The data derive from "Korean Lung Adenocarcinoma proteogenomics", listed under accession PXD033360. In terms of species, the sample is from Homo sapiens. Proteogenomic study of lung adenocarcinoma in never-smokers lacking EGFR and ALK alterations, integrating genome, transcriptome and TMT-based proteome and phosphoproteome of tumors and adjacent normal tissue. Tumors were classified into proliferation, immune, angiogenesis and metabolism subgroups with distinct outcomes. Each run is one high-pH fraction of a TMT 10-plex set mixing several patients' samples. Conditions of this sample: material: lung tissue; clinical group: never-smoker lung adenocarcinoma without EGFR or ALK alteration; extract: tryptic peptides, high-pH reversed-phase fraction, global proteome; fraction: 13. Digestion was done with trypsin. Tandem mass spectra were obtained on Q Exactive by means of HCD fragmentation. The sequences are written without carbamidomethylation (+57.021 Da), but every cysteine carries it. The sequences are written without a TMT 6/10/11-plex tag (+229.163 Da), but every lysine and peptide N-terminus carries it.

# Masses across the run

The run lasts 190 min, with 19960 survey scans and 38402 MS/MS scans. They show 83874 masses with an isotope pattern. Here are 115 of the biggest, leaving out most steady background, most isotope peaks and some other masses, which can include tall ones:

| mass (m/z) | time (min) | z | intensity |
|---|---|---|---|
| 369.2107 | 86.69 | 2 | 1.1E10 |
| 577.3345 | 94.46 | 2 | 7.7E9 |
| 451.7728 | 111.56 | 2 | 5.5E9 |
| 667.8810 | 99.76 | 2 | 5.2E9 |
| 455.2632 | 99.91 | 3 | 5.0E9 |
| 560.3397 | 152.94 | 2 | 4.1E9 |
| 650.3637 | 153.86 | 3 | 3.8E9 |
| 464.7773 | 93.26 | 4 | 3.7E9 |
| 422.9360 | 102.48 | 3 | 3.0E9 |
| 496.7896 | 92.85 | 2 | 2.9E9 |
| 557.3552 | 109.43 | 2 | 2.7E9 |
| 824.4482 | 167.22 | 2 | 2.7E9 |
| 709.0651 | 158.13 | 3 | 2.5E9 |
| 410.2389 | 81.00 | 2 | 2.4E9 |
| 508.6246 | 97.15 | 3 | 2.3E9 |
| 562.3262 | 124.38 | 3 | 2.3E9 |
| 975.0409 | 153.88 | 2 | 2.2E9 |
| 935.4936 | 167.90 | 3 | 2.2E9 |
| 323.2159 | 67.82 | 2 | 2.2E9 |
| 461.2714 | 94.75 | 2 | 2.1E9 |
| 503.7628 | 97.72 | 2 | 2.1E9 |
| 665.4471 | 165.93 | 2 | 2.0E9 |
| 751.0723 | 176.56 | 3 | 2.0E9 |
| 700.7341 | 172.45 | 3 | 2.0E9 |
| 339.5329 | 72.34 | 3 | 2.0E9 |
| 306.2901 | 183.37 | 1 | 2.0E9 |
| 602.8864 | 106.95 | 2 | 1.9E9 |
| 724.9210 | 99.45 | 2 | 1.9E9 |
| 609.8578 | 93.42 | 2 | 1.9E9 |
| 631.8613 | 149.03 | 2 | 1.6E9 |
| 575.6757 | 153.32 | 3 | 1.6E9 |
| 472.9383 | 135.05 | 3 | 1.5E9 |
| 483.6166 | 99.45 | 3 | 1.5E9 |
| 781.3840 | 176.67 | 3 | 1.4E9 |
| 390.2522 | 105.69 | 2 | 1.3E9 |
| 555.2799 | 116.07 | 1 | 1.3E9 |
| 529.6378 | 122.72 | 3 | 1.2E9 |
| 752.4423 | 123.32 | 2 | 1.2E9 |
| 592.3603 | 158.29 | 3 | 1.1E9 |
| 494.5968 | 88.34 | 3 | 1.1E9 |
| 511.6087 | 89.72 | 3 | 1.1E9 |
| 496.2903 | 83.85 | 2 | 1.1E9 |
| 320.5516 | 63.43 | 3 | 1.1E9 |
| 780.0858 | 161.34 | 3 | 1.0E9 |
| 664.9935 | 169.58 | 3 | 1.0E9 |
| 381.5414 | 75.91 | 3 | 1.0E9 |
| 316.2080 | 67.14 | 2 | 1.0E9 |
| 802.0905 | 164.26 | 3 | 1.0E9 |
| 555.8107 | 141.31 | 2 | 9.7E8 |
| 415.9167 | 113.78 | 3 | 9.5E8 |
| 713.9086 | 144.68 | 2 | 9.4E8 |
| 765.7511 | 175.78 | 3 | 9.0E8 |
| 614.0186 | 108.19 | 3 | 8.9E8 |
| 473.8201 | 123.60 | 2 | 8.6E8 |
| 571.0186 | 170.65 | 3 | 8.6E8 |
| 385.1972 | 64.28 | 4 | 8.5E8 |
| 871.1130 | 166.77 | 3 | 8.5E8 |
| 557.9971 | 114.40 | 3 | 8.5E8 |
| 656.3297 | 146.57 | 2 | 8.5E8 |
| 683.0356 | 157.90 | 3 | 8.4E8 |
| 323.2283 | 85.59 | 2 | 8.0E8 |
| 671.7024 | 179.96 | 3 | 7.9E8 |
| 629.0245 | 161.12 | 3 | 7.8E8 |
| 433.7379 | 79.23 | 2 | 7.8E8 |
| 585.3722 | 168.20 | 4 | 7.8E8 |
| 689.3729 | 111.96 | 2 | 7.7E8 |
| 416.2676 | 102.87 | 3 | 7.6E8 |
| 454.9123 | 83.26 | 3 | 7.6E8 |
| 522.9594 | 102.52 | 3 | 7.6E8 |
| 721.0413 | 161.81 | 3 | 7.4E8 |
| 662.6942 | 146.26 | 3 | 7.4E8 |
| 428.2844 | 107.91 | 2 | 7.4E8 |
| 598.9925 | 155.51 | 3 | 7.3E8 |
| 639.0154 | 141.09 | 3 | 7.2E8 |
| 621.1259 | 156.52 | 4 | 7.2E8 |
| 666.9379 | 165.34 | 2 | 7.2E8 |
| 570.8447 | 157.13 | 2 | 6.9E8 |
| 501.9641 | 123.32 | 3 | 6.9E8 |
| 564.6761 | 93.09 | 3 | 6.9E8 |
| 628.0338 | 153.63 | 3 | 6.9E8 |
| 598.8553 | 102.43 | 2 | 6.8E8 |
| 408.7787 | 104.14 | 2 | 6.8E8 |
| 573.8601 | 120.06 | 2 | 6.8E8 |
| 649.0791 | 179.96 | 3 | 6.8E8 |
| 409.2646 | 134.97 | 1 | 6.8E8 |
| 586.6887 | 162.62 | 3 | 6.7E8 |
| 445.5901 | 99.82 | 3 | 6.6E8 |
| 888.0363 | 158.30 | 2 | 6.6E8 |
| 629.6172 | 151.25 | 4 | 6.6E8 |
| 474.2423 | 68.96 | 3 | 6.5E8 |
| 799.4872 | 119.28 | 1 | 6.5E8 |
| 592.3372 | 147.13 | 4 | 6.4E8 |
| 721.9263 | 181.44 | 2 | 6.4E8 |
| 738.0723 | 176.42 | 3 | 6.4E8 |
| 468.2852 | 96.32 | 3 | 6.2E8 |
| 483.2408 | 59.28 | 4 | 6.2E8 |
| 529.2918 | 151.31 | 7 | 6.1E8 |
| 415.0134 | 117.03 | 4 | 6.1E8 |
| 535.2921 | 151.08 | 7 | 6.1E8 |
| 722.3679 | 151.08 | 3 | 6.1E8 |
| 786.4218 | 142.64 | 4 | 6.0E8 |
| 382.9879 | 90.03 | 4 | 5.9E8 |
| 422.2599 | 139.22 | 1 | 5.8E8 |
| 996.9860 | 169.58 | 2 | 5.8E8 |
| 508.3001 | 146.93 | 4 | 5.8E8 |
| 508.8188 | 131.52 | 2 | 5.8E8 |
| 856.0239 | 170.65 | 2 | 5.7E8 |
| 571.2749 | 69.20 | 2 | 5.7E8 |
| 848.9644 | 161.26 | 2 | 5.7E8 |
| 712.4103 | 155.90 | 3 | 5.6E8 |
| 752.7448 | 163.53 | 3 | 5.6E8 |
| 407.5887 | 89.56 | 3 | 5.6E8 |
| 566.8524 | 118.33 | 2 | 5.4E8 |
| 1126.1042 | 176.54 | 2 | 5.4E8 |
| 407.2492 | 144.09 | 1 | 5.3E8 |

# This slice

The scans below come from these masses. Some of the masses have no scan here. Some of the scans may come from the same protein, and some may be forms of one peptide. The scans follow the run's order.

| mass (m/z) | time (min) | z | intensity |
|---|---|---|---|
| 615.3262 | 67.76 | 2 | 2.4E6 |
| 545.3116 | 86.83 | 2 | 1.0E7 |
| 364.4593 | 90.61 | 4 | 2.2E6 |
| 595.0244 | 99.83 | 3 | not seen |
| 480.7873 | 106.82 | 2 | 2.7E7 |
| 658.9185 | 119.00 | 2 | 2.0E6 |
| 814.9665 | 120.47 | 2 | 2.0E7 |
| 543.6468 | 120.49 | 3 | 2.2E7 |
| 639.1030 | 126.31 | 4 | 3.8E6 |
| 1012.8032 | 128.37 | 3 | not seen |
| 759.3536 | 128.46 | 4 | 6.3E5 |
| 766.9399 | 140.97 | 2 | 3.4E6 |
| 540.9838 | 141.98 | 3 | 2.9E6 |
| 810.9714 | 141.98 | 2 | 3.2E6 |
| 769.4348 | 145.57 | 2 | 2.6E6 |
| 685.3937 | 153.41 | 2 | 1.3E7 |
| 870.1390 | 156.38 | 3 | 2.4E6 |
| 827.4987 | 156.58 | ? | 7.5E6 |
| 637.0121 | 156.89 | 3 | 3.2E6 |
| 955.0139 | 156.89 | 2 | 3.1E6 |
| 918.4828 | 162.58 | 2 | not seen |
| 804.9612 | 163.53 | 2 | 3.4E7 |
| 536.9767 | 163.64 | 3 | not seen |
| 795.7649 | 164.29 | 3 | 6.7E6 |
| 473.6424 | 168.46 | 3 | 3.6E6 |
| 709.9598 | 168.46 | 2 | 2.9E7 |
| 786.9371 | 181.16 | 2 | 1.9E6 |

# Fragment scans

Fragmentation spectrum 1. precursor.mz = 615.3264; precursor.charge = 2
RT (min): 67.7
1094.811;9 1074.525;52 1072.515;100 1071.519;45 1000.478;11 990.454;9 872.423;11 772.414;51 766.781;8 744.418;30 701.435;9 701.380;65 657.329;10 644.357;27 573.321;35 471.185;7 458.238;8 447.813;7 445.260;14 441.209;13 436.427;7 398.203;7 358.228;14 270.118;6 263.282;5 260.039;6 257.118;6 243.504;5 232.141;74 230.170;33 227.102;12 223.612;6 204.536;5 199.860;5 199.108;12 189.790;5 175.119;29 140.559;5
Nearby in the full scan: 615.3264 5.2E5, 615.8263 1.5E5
What each peak is: 175.119 = y(1), 199.108 = internal PQ[Deamidated]-CO, 227.102 = internal PQ[Deamidated], 230.170 = intact tag, 232.141 = y(2), 358.228 = b(2), 441.209 = y(4)-NH3, 445.260 = b(3), 458.238 = y(4), 573.321 = b(4), 644.357 = b(5), 657.329 = y(7), 701.380 = b(6), 744.418 = a(7), 772.414 = b(7), 872.423 = y(9)
Putative IDs:
1. GASQAGAPQ[Deamidated]GR	98%
From: Gelsolin (GSN, P06396)

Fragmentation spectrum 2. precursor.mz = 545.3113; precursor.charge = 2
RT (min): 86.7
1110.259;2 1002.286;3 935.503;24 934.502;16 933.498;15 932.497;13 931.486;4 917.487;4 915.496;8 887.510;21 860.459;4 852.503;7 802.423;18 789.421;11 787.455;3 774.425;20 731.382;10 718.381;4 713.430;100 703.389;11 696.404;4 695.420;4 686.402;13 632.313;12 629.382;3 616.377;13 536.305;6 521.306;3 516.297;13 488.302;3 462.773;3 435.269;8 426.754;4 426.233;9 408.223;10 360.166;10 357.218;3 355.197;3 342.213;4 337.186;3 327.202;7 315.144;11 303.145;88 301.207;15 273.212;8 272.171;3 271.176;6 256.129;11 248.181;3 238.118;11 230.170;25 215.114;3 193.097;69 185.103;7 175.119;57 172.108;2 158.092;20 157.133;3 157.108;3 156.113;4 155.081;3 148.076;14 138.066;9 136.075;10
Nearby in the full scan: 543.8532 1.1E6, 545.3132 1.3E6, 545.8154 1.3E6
What each peak is: 157.108 = y(1)-H2O, 158.092 = y(1)-NH3, 175.119 = y(1), 215.114 = y(2)-NH3, 230.170 = intact tag, 273.212 = a(1), 301.207 = b(1), 488.302 = a(4), 516.297 = b(4), 536.305 = prec-H2O++, 629.382 = b(5), 686.402 = b(6), 718.381 = y(8), 787.455 = b(7), 789.421 = y(9)
Putative IDs:
1. AAGSLGTAGR	90%
From: Protein Wnt-2b (WNT2B, Q93097)

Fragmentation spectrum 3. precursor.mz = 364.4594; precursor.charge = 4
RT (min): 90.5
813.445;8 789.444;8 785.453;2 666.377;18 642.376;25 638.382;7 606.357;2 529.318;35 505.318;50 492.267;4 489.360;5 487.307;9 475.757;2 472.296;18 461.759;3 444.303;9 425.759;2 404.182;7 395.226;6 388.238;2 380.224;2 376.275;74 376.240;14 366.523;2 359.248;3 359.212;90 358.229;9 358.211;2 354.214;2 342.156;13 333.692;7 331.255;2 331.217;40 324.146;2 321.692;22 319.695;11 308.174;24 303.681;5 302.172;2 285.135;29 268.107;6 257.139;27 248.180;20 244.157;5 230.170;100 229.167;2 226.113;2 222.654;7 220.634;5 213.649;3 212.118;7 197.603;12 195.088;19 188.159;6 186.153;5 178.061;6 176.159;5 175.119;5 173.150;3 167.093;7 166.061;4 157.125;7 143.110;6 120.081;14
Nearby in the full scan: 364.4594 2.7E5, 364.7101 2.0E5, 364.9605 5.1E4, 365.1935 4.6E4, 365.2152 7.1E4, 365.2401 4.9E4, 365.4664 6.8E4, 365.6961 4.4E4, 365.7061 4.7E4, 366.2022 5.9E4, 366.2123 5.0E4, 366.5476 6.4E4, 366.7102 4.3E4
What each peak is: 120.081 = imm F, 167.093 = internal GH-CO, 195.088 = internal GH, 230.170 = intact tag, 244.157 = y(2)-H2O++, 257.139 = internal HF-CO, 285.135 = internal HF, 321.692 = y(3)++, 331.217 = a(1), 333.692 = b(4)++, 342.156 = internal GHF, 359.212 = b(1), 359.248 = y(1)-NH3, 376.275 = y(1), 395.226 = y(4)++, 444.303 = a(2), 472.296 = b(2), 475.757 = b(6)++, 487.307 = y(2)-H2O, 492.267 = y(6)++, 505.318 = y(2), 529.318 = b(3), 638.382 = a(4), 642.376 = y(3), 666.377 = b(4), 785.453 = a(5), 789.444 = y(4), 813.445 = b(5)
Putative IDs:
1. EIGHFHEK	99%
From: SH3 domain-binding protein 2 (SH3BP2, P78314)

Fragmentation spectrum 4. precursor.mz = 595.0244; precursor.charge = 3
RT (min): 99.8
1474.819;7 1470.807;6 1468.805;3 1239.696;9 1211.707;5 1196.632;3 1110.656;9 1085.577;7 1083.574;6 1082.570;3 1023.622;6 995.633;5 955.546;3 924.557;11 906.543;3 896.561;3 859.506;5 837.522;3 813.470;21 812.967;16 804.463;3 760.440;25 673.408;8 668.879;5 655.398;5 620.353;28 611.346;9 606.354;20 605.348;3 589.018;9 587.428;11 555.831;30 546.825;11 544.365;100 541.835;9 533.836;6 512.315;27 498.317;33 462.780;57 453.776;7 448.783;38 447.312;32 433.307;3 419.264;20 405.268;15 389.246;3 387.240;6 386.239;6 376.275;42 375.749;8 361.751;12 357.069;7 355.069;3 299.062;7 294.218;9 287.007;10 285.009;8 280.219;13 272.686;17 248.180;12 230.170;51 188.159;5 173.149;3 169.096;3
What each peak is: 169.096 = internal PA, 230.170 = intact tag, 272.686 = y(3)++, 294.218 = b(1)++, 375.749 = b(2)++, 376.275 = y(1), 419.264 = b(3)++, 447.312 = y(2), 453.776 = b(4)-H2O++, 462.780 = b(4)++, 512.315 = b(5)++, 544.365 = y(3), 546.825 = b(6)-H2O++, 555.831 = b(6)++, 587.428 = b(1), 589.018 = prec-H2O+++, 611.346 = b(7)-H2O++, 620.353 = b(7)++, 655.398 = y(4)-H2O, 668.879 = b(8)++, 673.408 = y(4), 760.440 = y(5), 837.522 = b(3), 859.506 = y(6), 896.561 = a(4), 906.543 = b(4)-H2O, 924.557 = b(4), 995.633 = a(5), 1023.622 = b(5), 1110.656 = b(6), 1196.632 = y(9), 1211.707 = a(7), 1239.696 = b(7)
Putative IDs:
1. KYSSVSEPAK	99%
From: Phospholipase A-2-activating protein (PLAA, Q9Y263)

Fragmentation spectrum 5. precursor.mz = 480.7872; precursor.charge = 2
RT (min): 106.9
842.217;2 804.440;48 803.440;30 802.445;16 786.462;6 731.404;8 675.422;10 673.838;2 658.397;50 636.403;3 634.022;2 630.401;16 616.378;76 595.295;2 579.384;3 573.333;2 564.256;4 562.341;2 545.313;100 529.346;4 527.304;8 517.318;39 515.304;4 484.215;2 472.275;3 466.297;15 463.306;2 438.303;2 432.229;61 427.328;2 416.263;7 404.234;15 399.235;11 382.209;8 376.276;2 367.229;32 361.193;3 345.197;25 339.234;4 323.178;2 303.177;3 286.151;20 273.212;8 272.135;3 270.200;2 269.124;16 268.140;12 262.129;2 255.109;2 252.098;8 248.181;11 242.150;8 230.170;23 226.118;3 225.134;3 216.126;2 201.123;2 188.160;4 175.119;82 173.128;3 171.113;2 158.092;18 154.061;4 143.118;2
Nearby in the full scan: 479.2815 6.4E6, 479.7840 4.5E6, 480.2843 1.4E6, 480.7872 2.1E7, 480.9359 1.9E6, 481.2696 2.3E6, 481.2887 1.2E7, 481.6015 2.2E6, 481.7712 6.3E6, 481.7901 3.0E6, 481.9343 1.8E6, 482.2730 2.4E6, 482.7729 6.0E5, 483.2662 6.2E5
What each peak is: 158.092 = y(1)-NH3, 173.128 = internal SL-CO, 175.119 = y(1), 201.123 = internal SL, 230.170 = intact tag, 242.150 = internal LAG, 286.151 = y(3)-NH3, 303.177 = y(3), 345.197 = b(1), 399.235 = y(4)-NH3, 404.234 = a(2), 416.263 = y(4), 432.229 = b(2), 472.275 = prec-NH3++, 517.318 = a(3), 527.304 = b(3)-H2O, 529.346 = y(5), 545.313 = b(3), 616.378 = y(6), 630.401 = a(4), 658.397 = b(4), 786.462 = b(6)
Putative IDs:
1. DSLLAGR	55%
2. DSLALGR	5%
The order of two neighbouring residues is in doubt.

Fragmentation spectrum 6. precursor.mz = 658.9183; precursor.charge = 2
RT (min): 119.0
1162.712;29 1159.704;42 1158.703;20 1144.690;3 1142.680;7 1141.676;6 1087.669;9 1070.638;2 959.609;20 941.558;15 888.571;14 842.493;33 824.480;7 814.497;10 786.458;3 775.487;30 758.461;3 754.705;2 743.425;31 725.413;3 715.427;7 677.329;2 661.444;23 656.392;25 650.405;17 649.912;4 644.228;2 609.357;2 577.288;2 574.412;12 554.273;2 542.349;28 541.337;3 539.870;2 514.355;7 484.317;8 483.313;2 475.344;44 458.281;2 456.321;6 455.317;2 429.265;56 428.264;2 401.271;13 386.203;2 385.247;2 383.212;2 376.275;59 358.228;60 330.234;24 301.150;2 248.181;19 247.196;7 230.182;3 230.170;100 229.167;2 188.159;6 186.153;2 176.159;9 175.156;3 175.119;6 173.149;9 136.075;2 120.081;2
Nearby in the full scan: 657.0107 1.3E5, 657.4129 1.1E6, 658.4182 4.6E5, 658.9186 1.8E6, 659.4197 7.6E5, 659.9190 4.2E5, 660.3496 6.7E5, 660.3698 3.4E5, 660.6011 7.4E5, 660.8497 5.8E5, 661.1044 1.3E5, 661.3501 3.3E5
What each peak is: 230.170 = intact tag, 301.150 = internal NSV, 330.234 = a(1), 358.228 = b(1), 376.275 = y(1), 386.203 = internal ALNS, 401.271 = a(2), 429.265 = b(2), 475.344 = y(2), 514.355 = a(3), 542.349 = b(3), 574.412 = y(3), 649.912 = prec-H2O++, 650.405 = prec-NH3++, 656.392 = b(4), 661.444 = y(4), 715.427 = a(5), 725.413 = b(5)-H2O, 743.425 = b(5), 758.461 = y(5)-NH3, 775.487 = y(5), 814.497 = a(6), 824.480 = b(6)-H2O, 842.493 = b(6), 888.571 = y(6), 941.558 = b(7), 959.609 = y(7)
Putative IDs:
1. QALNSVVK	99%
From: TBC1 domain family member 23 (TBC1D23, Q9NUY8)

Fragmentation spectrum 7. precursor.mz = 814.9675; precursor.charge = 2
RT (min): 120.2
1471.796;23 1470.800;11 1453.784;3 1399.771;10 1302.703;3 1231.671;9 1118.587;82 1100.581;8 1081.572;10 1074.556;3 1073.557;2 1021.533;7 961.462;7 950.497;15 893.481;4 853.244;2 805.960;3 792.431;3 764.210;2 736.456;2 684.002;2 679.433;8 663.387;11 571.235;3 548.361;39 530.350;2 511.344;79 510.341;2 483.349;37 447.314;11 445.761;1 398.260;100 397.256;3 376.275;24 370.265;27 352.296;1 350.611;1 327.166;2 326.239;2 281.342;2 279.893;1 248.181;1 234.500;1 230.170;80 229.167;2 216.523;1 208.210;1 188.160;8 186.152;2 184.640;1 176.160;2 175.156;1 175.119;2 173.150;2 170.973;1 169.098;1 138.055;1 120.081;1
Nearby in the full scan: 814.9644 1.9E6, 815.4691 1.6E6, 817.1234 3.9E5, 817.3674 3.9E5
What each peak is: 169.098 = internal PA, 230.170 = intact tag, 327.166 = internal PAGT, 370.265 = a(2), 376.275 = y(1), 398.260 = b(2), 447.314 = y(2), 483.349 = a(3), 511.344 = b(3), 530.350 = y(3)-H2O, 548.361 = y(3), 571.235 = internal PAGTED, 663.387 = y(4), 679.433 = b(5), 736.456 = b(6), 792.431 = y(5), 805.960 = prec-H2O++, 893.481 = y(6), 950.497 = y(7), 1021.533 = y(8), 1081.572 = b(9), 1100.581 = y(9)-H2O, 1118.587 = y(9), 1231.671 = y(10), 1302.703 = y(11)
Putative IDs:
1. PALPAGTEDTAK	99%
From: Gelsolin (GSN, P06396)

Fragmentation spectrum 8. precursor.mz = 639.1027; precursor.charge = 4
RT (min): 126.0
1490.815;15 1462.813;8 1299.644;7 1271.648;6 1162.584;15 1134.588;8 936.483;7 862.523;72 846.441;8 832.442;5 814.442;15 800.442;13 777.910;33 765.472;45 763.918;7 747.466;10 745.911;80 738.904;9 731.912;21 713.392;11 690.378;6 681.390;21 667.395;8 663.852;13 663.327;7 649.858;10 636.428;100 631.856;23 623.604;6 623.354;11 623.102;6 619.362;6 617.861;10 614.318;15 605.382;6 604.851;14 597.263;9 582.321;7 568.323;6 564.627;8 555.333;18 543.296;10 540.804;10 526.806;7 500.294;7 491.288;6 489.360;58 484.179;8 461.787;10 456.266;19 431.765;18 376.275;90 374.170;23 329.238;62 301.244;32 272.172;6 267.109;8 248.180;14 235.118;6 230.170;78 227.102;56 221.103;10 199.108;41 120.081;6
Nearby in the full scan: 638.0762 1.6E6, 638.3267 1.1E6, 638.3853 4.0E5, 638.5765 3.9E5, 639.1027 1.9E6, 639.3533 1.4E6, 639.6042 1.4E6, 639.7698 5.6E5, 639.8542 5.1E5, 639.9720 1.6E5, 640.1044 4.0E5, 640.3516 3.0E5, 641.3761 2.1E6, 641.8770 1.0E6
What each peak is: 120.081 = imm F, 199.108 = internal PE-CO, 227.102 = internal PE, 230.170 = intact tag, 235.118 = internal HP, 267.109 = internal EH, 301.244 = a(1), 329.238 = b(1), 374.170 = internal PEF, 376.275 = y(1), 431.765 = y(5)++, 489.360 = y(2), 491.288 = y(6)-H2O++, 500.294 = y(6)++, 540.804 = b(8)++, 555.333 = b(3), 564.627 = b(13)+++, 614.318 = b(9)++, 623.102 = prec-CH4SO++++, 623.354 = prec-CH4SO++++ isotope, 623.604 = prec-CH4SO++++ 2nd isotope, 636.428 = y(3), 663.852 = b(10)++, 713.392 = b(11)++, 747.466 = y(4)-H2O, 765.472 = y(4), 777.910 = b(12)++, 846.441 = b(13)++, 862.523 = y(5), 1490.815 = b(12)-CH4SO
Putative IDs:
1. VPEARPNSM[Oxidation]VVEHPEFLK	99%
From: Gelsolin (GSN, P06396)

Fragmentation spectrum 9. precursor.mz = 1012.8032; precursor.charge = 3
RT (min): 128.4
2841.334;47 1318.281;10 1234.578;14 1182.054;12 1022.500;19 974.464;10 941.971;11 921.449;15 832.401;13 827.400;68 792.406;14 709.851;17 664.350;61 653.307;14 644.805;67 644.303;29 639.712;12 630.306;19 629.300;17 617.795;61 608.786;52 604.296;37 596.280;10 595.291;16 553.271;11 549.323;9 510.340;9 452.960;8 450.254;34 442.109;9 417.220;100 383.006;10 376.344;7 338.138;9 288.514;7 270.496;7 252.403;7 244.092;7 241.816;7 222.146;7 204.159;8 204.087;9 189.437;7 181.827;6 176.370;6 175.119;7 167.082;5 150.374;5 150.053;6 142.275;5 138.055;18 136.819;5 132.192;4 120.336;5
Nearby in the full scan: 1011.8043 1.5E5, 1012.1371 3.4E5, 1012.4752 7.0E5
What each peak is: 175.119 = y(1), 417.220 = y(4), 450.254 = b(2), 549.323 = b(3), 629.300 = y(6), 630.306 = y(6) isotope, 664.350 = b(4), 792.406 = b(5), 827.400 = y(8), 921.449 = b(6), 974.464 = y(9), 1234.578 = b(9)-CH4SO
Putative IDs:
1. GYVDQEM[Oxidation]ETALSSSSETFPTPDGQGR picked at isotope +2	90%
From: Epiplakin (EPPK1, P58107)

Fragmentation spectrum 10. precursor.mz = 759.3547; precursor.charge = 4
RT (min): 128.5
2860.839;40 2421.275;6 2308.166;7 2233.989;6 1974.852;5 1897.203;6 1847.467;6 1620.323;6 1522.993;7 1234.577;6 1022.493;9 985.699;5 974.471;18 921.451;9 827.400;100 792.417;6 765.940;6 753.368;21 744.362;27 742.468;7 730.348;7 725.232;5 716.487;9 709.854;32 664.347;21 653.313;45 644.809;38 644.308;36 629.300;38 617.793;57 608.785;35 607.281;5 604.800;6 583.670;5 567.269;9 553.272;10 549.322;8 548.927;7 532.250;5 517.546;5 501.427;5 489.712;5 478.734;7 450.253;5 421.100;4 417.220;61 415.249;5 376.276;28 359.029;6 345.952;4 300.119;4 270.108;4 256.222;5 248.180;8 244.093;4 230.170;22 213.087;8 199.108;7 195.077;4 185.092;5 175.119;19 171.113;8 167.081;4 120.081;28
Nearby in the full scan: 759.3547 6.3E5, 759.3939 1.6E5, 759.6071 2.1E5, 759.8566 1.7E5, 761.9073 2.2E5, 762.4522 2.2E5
What each peak is: 120.081 = imm F, 175.119 = y(1), 230.170 = intact tag, 270.108 = internal PDG, 417.220 = y(4), 450.253 = b(2), 478.734 = y(9)-H2O++, 532.250 = y(5), 549.322 = b(3), 629.300 = y(6), 664.347 = b(4), 730.348 = y(7), 827.400 = y(8), 921.451 = b(6), 974.471 = y(9), 1234.577 = b(9)-CH4SO
Putative IDs:
1. GYVDQEM[Oxidation]ETALSSSSETFPTPDGQGR	90%
From: Epiplakin (EPPK1, P58107)

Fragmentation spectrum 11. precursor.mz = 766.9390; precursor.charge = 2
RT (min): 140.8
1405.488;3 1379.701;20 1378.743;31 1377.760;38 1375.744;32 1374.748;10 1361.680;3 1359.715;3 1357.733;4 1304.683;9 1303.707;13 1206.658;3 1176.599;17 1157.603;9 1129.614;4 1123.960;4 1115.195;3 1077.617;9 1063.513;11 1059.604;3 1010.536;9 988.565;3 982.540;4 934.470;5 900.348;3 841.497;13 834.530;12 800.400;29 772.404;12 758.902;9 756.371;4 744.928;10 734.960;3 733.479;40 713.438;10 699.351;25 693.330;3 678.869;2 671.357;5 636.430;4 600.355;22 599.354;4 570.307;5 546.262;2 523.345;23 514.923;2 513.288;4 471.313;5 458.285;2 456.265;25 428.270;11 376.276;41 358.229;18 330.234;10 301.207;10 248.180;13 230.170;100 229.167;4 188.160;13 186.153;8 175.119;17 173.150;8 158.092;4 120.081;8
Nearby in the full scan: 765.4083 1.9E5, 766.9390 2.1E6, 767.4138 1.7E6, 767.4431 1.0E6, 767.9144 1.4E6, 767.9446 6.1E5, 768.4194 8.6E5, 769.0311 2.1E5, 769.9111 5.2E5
What each peak is: 120.081 = imm F, 230.170 = intact tag, 376.276 = y(1), 428.270 = a(2), 456.265 = b(2), 513.288 = b(3), 523.345 = y(2), 570.307 = b(4), 636.430 = y(3), 671.357 = a(5), 699.351 = b(5), 733.479 = y(4), 772.404 = a(6), 800.400 = b(6), 834.530 = y(5), 982.540 = a(8), 1010.536 = b(8), 1059.604 = y(8)-H2O, 1077.617 = y(8), 1129.614 = a(9), 1157.603 = b(9), 1206.658 = y(9)
Putative IDs:
1. PEGGETPLFK	65%
2. PEGGETPIFK	30%
Leucine and isoleucine cannot be told apart here.
From: Gelsolin (GSN, P06396) (or a close relative)

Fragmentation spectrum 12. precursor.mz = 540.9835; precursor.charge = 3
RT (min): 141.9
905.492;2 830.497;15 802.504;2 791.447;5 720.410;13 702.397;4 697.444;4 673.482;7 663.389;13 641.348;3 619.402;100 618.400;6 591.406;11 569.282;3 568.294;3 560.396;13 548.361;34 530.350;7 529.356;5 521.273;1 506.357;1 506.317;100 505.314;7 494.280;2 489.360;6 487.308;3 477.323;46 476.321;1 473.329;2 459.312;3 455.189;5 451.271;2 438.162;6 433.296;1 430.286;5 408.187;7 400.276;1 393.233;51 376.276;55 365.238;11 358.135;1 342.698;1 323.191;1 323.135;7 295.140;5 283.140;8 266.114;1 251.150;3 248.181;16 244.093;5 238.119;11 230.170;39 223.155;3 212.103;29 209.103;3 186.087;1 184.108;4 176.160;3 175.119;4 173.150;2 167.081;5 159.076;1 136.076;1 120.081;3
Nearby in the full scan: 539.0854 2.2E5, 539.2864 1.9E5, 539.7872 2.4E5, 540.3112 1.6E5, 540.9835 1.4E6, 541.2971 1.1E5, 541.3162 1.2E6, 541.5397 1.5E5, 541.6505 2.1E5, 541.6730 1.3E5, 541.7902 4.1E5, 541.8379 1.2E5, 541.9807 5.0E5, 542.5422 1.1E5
What each peak is: 136.076 = imm Y, 184.108 = internal PN-CO, 186.087 = internal NA, 212.103 = internal PN, 230.170 = intact tag, 244.093 = internal AGD, 283.140 = internal PNA, 323.191 = y(4)-H2O++, 358.135 = internal NAGD, 365.238 = a(1), 376.276 = y(1), 393.233 = b(1), 455.189 = internal PNAGD, 459.312 = y(2)-H2O, 477.323 = y(2), 506.317 = b(2), 530.350 = y(3)-H2O, 548.361 = y(3), 591.406 = a(3), 619.402 = b(3), 663.389 = y(4), 702.397 = y(5)-H2O, 720.410 = y(5), 791.447 = y(6), 802.504 = a(5), 830.497 = b(5), 905.492 = y(7)
Putative IDs:
1. YLIPNAGDATK	99%
From: TBC1 domain family member 23 (TBC1D23, Q9NUY8)

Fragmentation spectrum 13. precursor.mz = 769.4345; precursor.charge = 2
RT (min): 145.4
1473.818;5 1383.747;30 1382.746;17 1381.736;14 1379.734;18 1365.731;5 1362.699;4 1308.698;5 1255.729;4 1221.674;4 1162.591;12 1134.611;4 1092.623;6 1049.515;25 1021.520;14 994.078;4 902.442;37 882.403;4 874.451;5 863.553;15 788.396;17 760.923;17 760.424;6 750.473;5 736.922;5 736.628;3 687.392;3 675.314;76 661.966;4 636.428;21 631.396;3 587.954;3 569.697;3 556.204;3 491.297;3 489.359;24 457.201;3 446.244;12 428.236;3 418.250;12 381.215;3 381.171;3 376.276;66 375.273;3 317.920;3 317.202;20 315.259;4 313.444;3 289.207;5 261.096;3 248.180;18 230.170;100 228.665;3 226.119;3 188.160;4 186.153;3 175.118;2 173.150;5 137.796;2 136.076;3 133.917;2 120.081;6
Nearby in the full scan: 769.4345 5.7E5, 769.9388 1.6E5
What each peak is: 120.081 = imm F, 230.170 = intact tag, 289.207 = a(1), 317.202 = b(1), 376.276 = y(1), 418.250 = a(2), 428.236 = b(2)-H2O, 446.244 = b(2), 457.201 = internal NDLN, 489.359 = y(2), 636.428 = y(3), 675.314 = b(4), 750.473 = y(4), 760.424 = prec-H2O++, 760.923 = prec-NH3++, 788.396 = b(5), 863.553 = y(5), 874.451 = a(6), 902.442 = b(6), 1021.520 = a(7), 1049.515 = b(7), 1092.623 = y(7), 1162.591 = b(8), 1221.674 = y(8)
Putative IDs:
1. SENDLNFIK	99%
From: Elongation factor 2 (EEF2, P13639)

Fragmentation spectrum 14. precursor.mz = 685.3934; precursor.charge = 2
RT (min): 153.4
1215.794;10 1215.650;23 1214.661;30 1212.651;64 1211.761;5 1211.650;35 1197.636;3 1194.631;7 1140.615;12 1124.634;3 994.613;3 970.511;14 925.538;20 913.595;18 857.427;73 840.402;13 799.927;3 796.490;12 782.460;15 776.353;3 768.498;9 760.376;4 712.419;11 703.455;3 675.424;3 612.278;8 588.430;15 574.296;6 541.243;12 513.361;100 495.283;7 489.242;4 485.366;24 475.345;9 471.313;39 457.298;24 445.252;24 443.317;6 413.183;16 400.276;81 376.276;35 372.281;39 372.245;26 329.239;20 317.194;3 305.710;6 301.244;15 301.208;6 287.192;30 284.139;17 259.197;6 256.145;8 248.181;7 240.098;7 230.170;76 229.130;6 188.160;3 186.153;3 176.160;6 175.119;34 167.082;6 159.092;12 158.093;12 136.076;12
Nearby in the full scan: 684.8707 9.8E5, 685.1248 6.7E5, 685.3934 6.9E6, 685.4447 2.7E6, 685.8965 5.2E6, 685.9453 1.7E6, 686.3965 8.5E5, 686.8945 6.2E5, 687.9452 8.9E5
What each peak is: 158.093 = y(1)-NH3, 159.092 = imm W, 175.119 = y(1), 229.130 = y(2)-NH3, 230.170 = intact tag, 256.145 = internal PW-CO, 259.197 = a(1), 284.139 = internal PW, 287.192 = b(1), 317.194 = y(3), 372.281 = a(2), 400.276 = b(2), 413.183 = internal PWE, 445.252 = y(4), 485.366 = a(3), 513.361 = b(3), 541.243 = internal PWEQ, 574.296 = y(5), 612.278 = internal PWEQA, 760.376 = y(6), 768.498 = a(5), 796.490 = b(5), 840.402 = y(7)-NH3, 857.427 = y(7), 925.538 = b(6), 970.511 = y(8), 1124.634 = b(8)
Putative IDs:
1. GLIPWEQAAR	99%
From: Epiplakin (EPPK1, P58107)

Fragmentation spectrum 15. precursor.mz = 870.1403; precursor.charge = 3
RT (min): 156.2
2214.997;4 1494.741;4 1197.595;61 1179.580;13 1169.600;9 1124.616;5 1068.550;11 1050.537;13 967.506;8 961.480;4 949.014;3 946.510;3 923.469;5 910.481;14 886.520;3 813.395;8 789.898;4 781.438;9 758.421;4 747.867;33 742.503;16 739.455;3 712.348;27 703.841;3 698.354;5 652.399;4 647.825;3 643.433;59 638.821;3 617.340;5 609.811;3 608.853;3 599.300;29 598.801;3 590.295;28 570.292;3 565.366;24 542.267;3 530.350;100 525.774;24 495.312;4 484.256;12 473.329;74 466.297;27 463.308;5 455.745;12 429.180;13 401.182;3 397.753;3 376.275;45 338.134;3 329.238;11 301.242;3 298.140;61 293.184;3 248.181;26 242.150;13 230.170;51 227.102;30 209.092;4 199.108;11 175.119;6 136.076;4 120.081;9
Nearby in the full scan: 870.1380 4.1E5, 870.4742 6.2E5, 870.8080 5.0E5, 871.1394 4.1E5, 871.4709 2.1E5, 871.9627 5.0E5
What each peak is: 199.108 = internal EP-CO, 209.092 = internal EP-H2O, 227.102 = internal EP, 230.170 = intact tag, 242.150 = internal LQ, 298.140 = internal PEA, 301.242 = a(1), 329.238 = b(1), 376.275 = y(1), 429.180 = internal PEAM, 455.745 = b(6)++, 466.297 = b(2), 473.329 = y(2), 484.256 = b(7)++, 525.774 = b(8)-H2O++, 530.350 = y(3), 542.267 = internal PEAML, 565.366 = b(3), 590.295 = b(9)-H2O++, 599.300 = b(9)++, 638.821 = b(10)-H2O++, 643.433 = y(4), 647.825 = b(10)++, 652.399 = b(4), 712.348 = b(11)++, 742.503 = y(5), 747.867 = b(12)++, 781.438 = b(5), 910.481 = b(6), 967.506 = b(7), 1050.537 = b(8)-H2O, 1068.550 = b(8), 1169.600 = a(9), 1179.580 = b(9)-H2O, 1197.595 = b(9)
Putative IDs:
1. VHVSEEGTEPEAMLQVLGPK	99%
From: Gelsolin (GSN, P06396)

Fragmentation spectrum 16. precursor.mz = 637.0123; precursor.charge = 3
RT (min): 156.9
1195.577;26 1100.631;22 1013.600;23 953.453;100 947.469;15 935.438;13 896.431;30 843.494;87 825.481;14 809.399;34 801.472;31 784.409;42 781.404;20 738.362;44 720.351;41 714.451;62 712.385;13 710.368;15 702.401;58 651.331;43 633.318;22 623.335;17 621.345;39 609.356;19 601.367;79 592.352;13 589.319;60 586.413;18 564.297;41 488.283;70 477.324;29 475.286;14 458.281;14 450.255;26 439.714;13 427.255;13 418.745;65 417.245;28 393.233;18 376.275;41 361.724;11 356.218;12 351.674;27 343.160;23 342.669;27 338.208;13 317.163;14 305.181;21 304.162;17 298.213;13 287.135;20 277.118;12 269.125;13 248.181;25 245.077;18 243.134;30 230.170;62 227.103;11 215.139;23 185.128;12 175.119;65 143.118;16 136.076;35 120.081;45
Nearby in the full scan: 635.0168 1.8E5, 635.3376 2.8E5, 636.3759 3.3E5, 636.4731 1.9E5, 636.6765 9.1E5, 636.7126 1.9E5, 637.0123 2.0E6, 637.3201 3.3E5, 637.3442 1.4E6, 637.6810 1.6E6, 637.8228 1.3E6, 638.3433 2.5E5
What each peak is: 136.076 = imm Y, 175.119 = y(1), 185.128 = internal LA, 215.139 = internal IE-CO, 230.170 = intact tag, 243.134 = internal IE, 287.135 = y(2)-NH3, 298.213 = internal ILA, 304.162 = y(2), 338.208 = internal IEI-H2O, 356.218 = internal IEI, 393.233 = b(1), 417.245 = y(3), 427.255 = internal EILA, 450.255 = b(2), 488.283 = y(4), 564.297 = b(3), 601.367 = y(5), 621.345 = y(12)-NH3++, 623.335 = a(4), 633.318 = b(4)-H2O, 651.331 = b(4), 710.368 = a(5), 714.451 = y(6), 720.351 = b(5)-H2O, 738.362 = b(5), 781.404 = a(6), 809.399 = b(6), 825.481 = y(7)-H2O, 843.494 = y(7), 896.431 = b(7), 935.438 = b(8)-H2O, 953.453 = b(8), 1013.600 = y(9), 1100.631 = y(10), 1195.577 = b(10)
Putative IDs:
1. YGNSSASGIEILAIER	99%
From: TBC1 domain family member 23 (TBC1D23, Q9NUY8)

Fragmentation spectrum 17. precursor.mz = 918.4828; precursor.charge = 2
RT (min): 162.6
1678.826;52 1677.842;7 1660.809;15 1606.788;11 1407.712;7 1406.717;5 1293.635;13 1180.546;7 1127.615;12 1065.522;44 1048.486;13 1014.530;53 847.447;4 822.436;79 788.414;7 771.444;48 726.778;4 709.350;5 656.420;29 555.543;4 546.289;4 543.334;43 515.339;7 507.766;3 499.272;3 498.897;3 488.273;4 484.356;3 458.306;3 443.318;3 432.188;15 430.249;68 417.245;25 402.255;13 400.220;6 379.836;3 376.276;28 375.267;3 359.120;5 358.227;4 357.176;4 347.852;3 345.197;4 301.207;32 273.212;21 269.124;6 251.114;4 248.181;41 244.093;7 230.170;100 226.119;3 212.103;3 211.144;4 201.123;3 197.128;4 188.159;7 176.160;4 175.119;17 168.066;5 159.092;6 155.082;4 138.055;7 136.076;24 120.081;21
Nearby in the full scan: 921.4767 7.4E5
What each peak is: 136.076 = imm Y, 230.170 = intact tag, 244.093 = internal DQ, 273.212 = a(1), 301.207 = b(1), 357.176 = internal IDQ, 359.120 = internal DQD, 400.220 = y(3)-NH3, 402.255 = a(2), 417.245 = y(3), 430.249 = b(2), 515.339 = a(3), 543.334 = b(3), 546.289 = y(4), 656.420 = b(4), 709.350 = y(5), 771.444 = b(5), 788.414 = b(11)++, 822.436 = y(6), 1014.530 = b(7), 1048.486 = y(8)-NH3, 1065.522 = y(8), 1127.615 = b(8), 1180.546 = y(9), 1293.635 = y(10), 1406.717 = y(11), 1407.712 = y(11) isotope
Putative IDs:
1. AEIIDQDLYERLE	99%
From: Epiplakin (EPPK1, P58107)

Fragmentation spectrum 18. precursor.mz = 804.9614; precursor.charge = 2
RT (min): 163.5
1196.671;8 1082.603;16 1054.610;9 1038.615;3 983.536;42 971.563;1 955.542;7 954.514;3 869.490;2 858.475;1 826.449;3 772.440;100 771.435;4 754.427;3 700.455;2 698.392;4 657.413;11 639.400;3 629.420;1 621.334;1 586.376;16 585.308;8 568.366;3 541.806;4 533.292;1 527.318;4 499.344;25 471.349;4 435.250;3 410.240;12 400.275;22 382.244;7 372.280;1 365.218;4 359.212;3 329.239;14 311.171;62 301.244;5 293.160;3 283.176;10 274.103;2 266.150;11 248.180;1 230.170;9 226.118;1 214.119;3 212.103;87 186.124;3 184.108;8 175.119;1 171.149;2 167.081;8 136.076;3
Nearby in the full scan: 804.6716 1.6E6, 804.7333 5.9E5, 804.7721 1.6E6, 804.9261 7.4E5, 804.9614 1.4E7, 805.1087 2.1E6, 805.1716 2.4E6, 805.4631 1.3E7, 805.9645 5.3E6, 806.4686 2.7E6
What each peak is: 184.108 = internal PN-CO, 186.124 = internal NV-CO, 212.103 = internal PN, 214.119 = internal NV, 230.170 = intact tag, 274.103 = internal SAD, 301.244 = a(1), 311.171 = internal PNV, 329.239 = b(1), 372.280 = a(2), 400.275 = b(2), 410.240 = internal VPNV, 471.349 = a(3), 499.344 = b(3), 527.318 = y(5), 568.366 = b(4)-H2O, 586.376 = b(4), 621.334 = internal PNVPNV, 629.420 = a(5), 639.400 = b(5)-H2O, 657.413 = b(5), 754.427 = b(6)-H2O, 772.440 = b(6), 869.490 = b(7), 955.542 = a(8), 983.536 = b(8), 1054.610 = a(9), 1082.603 = b(9)
Putative IDs:
1. VAVSADPNVPNVVV	99%
From: Rho GDP-dissociation inhibitor 1 (ARHGDIA, P52565)

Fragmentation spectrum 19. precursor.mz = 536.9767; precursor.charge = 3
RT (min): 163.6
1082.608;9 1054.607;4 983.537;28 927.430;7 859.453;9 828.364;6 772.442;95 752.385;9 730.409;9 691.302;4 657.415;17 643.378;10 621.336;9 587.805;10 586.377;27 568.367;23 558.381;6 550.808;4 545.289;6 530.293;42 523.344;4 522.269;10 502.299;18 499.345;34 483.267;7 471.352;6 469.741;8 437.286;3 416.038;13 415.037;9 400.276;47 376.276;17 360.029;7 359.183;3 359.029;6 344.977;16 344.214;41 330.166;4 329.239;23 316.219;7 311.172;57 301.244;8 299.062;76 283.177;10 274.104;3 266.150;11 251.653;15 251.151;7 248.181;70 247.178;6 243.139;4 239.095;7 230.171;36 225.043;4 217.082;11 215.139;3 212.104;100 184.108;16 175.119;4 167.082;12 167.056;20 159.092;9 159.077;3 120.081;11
The same neutral mass as scan 18, at another charge and at about the same time. The peaks in common include scan 18's b(1), b(2), b(3), b(4), b(5), b(6), b(8) and b(9).
What each peak is: 230.171 = intact tag, 274.104 = internal SAD, 301.244 = a(1), 311.172 = internal PNV, 329.239 = b(1), 400.276 = b(2), 471.352 = a(3), 499.345 = b(3), 522.269 = internal PNVPN, 558.381 = a(4), 568.367 = b(4)-H2O, 586.377 = b(4), 621.336 = internal PNVPNV, 657.415 = b(5), 772.442 = b(6), 983.537 = b(8), 1054.607 = a(9), 1082.608 = b(9)
Putative IDs:
1. VAVSADPNVPNVVV	99%
From: Rho GDP-dissociation inhibitor 1 (ARHGDIA, P52565)

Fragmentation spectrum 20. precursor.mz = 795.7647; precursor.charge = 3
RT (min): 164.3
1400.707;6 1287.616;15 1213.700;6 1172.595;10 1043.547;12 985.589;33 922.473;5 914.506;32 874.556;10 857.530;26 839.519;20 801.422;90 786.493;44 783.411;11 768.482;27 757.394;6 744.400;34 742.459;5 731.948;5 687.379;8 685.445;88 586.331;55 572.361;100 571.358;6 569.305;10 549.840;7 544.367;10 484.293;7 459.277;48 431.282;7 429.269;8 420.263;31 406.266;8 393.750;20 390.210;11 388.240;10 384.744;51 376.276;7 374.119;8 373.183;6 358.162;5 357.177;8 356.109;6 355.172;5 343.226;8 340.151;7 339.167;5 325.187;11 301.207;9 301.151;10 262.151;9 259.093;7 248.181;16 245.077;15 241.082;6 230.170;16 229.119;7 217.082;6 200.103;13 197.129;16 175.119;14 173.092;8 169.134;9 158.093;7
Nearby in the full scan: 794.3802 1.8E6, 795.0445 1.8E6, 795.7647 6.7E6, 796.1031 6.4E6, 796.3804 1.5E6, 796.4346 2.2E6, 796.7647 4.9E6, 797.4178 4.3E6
What each peak is: 158.093 = y(1)-NH3, 169.134 = internal PV-CO, 173.092 = internal TA, 175.119 = y(1), 197.129 = internal PV, 200.103 = internal AQ, 217.082 = internal DE-CO, 229.119 = internal LD, 230.170 = intact tag, 241.082 = internal EE-H2O, 245.077 = internal DE, 259.093 = internal EE, 262.151 = y(2), 301.151 = internal TAQ, 301.207 = b(1), 325.187 = internal PVQ, 340.151 = internal LDE-H2O, 356.109 = internal DEE-H2O, 357.177 = internal QLD, 358.162 = internal LDE, 373.183 = y(3)-NH3, 374.119 = internal DEE, 388.240 = b(2), 390.210 = y(3), 431.282 = a(3), 459.277 = b(3), 544.367 = a(4), 569.305 = y(5)-NH3, 572.361 = b(4), 586.331 = y(5), 685.445 = b(5), 687.379 = y(6), 744.400 = y(7), 768.482 = b(6)-H2O, 783.411 = y(8)-H2O, 786.493 = b(6), 801.422 = y(8), 839.519 = b(7)-H2O, 857.530 = b(7), 914.506 = y(9), 985.589 = b(8), 1043.547 = y(10), 1172.595 = y(11), 1213.700 = b(10), 1287.616 = y(12), 1400.707 = y(13)
Putative IDs:
1. ASAILTAQLDEELGGTPVQSR	99%
From: Gelsolin (GSN, P06396)

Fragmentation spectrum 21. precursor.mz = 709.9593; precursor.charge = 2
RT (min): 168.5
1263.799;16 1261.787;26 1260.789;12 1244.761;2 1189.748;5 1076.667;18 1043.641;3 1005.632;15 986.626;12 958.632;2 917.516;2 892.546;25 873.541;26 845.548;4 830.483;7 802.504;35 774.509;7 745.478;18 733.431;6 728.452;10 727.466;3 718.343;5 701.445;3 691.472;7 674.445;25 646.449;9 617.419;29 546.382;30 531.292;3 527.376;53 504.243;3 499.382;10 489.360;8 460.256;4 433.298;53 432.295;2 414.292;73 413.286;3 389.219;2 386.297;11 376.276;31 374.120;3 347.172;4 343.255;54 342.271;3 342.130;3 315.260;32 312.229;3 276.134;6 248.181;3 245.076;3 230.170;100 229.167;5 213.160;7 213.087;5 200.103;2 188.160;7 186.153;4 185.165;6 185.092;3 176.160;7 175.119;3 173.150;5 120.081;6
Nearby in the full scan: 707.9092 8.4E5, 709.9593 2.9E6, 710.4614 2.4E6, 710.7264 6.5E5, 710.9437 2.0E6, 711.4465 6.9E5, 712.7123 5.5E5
What each peak is: 120.081 = imm F, 200.103 = internal QA, 230.170 = intact tag, 276.134 = internal FQ, 315.260 = a(1), 343.255 = b(1), 347.172 = internal FQA, 376.276 = y(1), 386.297 = a(2), 389.219 = internal LFQ, 414.292 = b(2), 433.298 = y(2), 460.256 = internal ALFQ, 499.382 = a(3), 527.376 = b(3), 546.382 = y(3), 617.419 = y(4), 646.449 = a(4), 674.445 = b(4), 701.445 = prec-NH3++, 728.452 = y(5)-NH3, 745.478 = y(5), 774.509 = a(5), 802.504 = b(5), 845.548 = a(6), 873.541 = b(6), 892.546 = y(6), 958.632 = a(7), 986.626 = b(7), 1005.632 = y(7), 1043.641 = b(8), 1076.667 = y(8)
Putative IDs:
1. LALFQAIGK	99%
From: Epiplakin (EPPK1, P58107)

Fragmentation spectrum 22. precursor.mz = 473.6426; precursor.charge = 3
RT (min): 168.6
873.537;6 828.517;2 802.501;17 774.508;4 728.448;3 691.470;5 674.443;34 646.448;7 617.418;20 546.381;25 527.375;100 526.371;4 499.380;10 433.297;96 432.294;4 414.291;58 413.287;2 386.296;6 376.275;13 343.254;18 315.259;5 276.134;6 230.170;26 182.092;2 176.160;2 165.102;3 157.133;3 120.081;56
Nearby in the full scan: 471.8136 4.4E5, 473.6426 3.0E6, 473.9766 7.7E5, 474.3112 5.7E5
Same neutral mass as scan 21, in a different charge state and at about the same time. Shared peaks include that scan's b(3), b(4), b(5), b(6), y(1), y(2), y(3) and y(4).
What each peak is: 120.081 = imm F, 230.170 = intact tag, 276.134 = internal FQ, 315.259 = a(1), 343.254 = b(1), 376.275 = y(1), 386.296 = a(2), 414.291 = b(2), 433.297 = y(2), 499.380 = a(3), 527.375 = b(3), 546.381 = y(3), 617.418 = y(4), 646.448 = a(4), 674.443 = b(4), 728.448 = y(5)-NH3, 774.508 = a(5), 802.501 = b(5), 873.537 = b(6)
Putative IDs:
1. LALFQAIGK	99%
From: Epiplakin (EPPK1, P58107)

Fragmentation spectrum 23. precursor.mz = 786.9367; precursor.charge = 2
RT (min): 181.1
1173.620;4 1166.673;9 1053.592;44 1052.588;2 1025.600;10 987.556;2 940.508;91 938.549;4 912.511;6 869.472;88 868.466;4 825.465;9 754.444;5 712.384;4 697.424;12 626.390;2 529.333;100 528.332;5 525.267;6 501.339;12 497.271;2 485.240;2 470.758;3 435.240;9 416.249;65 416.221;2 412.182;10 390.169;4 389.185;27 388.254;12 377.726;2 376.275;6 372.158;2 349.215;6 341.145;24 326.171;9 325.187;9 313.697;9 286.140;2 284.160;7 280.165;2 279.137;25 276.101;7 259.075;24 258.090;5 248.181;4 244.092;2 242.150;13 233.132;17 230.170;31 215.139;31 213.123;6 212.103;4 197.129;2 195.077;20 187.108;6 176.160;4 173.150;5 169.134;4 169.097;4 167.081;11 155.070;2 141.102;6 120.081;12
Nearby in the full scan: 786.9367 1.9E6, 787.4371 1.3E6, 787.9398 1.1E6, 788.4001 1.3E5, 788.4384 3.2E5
What each peak is: 141.102 = internal PA-CO, 169.097 = internal PA, 215.139 = y(2)-CH4SO, 230.170 = intact tag, 242.150 = internal LQ, 244.092 = internal AGD, 276.101 = internal QM[Oxidation], 279.137 = y(2), 341.145 = internal PAGD, 388.254 = a(1), 389.185 = y(3)-H2O, 390.169 = y(3)-NH3, 412.182 = internal PAGDA, 416.249 = b(1), 501.339 = a(2), 525.267 = internal PAGDAL, 529.333 = b(2), 626.390 = b(3), 697.424 = b(4), 754.444 = b(5), 869.472 = b(6), 912.511 = a(7), 940.508 = b(7), 1025.600 = a(8), 1053.592 = b(8), 1166.673 = b(9)
Putative IDs:
1. WLPAGDALLQM[Oxidation]I	99%
From: Elongation factor 2 (EEF2, P13639)

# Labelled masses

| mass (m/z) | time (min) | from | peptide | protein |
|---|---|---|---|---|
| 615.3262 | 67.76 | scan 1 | GASQAGAPQ[Deamidated]GR | GSN |
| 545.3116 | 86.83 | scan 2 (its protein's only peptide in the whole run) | AAGSLGTAGR | WNT2B (rests on one peptide) |
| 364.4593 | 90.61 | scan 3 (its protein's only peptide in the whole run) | EIGHFHEK | SH3BP2 (rests on one peptide) |
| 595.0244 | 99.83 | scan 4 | KYSSVSEPAK | PLAA |
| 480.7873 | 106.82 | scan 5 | DSLLAGR (uncertain) | - |
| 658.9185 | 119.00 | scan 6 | QALNSVVK | TBC1D23 |
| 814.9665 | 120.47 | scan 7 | PALPAGTEDTAK | GSN |
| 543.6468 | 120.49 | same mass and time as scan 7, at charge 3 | PALPAGTEDTAK | GSN |
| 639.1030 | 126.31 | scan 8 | VPEARPNSM[Oxidation]VVEHPEFLK | GSN |
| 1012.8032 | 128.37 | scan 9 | GYVDQEM[Oxidation]ETALSSSSETFPTPDGQGR picked at isotope +2 | EPPK1 |
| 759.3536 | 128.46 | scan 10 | GYVDQEM[Oxidation]ETALSSSSETFPTPDGQGR | EPPK1 |
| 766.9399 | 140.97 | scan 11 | PEGGETPLFK (I or L uncertain) | GSN (or a close relative) |
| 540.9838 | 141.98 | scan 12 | YLIPNAGDATK | TBC1D23 |
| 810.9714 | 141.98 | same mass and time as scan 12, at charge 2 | YLIPNAGDATK | TBC1D23 |
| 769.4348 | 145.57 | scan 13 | SENDLNFIK | EEF2 |
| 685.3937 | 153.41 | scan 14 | GLIPWEQAAR | EPPK1 |
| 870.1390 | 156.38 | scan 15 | VHVSEEGTEPEAMLQVLGPK | GSN |
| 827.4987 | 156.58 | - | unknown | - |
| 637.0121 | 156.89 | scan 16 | YGNSSASGIEILAIER | TBC1D23 |
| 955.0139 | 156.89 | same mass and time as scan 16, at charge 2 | YGNSSASGIEILAIER | TBC1D23 |
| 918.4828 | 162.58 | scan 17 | AEIIDQDLYERLE | EPPK1 |
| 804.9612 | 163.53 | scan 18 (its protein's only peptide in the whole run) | VAVSADPNVPNVVV | ARHGDIA (rests on one peptide) |
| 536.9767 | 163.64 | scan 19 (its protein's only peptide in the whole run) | VAVSADPNVPNVVV | ARHGDIA (rests on one peptide) |
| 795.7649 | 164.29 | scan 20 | ASAILTAQLDEELGGTPVQSR | GSN |
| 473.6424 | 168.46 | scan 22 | LALFQAIGK | EPPK1 |
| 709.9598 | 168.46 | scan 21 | LALFQAIGK | EPPK1 |
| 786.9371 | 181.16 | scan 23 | WLPAGDALLQM[Oxidation]I | EEF2 |

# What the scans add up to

- Scans 1, 7, 8, 11, 15 and 20: 6 peptides of Gelsolin (GSN, P06396). These scans cover residues 33-61, 258-289, 381-390 and 505-525 of its 782 residues. 1 of the peptides could also come from a close relative.
- Scans 6, 12 and 16: 3 peptides of TBC1 domain family member 23 (TBC1D23, Q9NUY8). These scans cover residues 636-643 and 658-684 of its 699 residues.
- Scans 9, 10, 14, 17, 21 and 22: 4 peptides of Epiplakin (EPPK1, P58107). These scans cover residues 131-139, 575-587, 1029-1038 and 1067-1092 of its 5088 residues.
- Scans 13 and 23: 2 peptides of Elongation factor 2 (EEF2, P13639). These scans cover residues 82-90 and 343-354 of its 858 residues.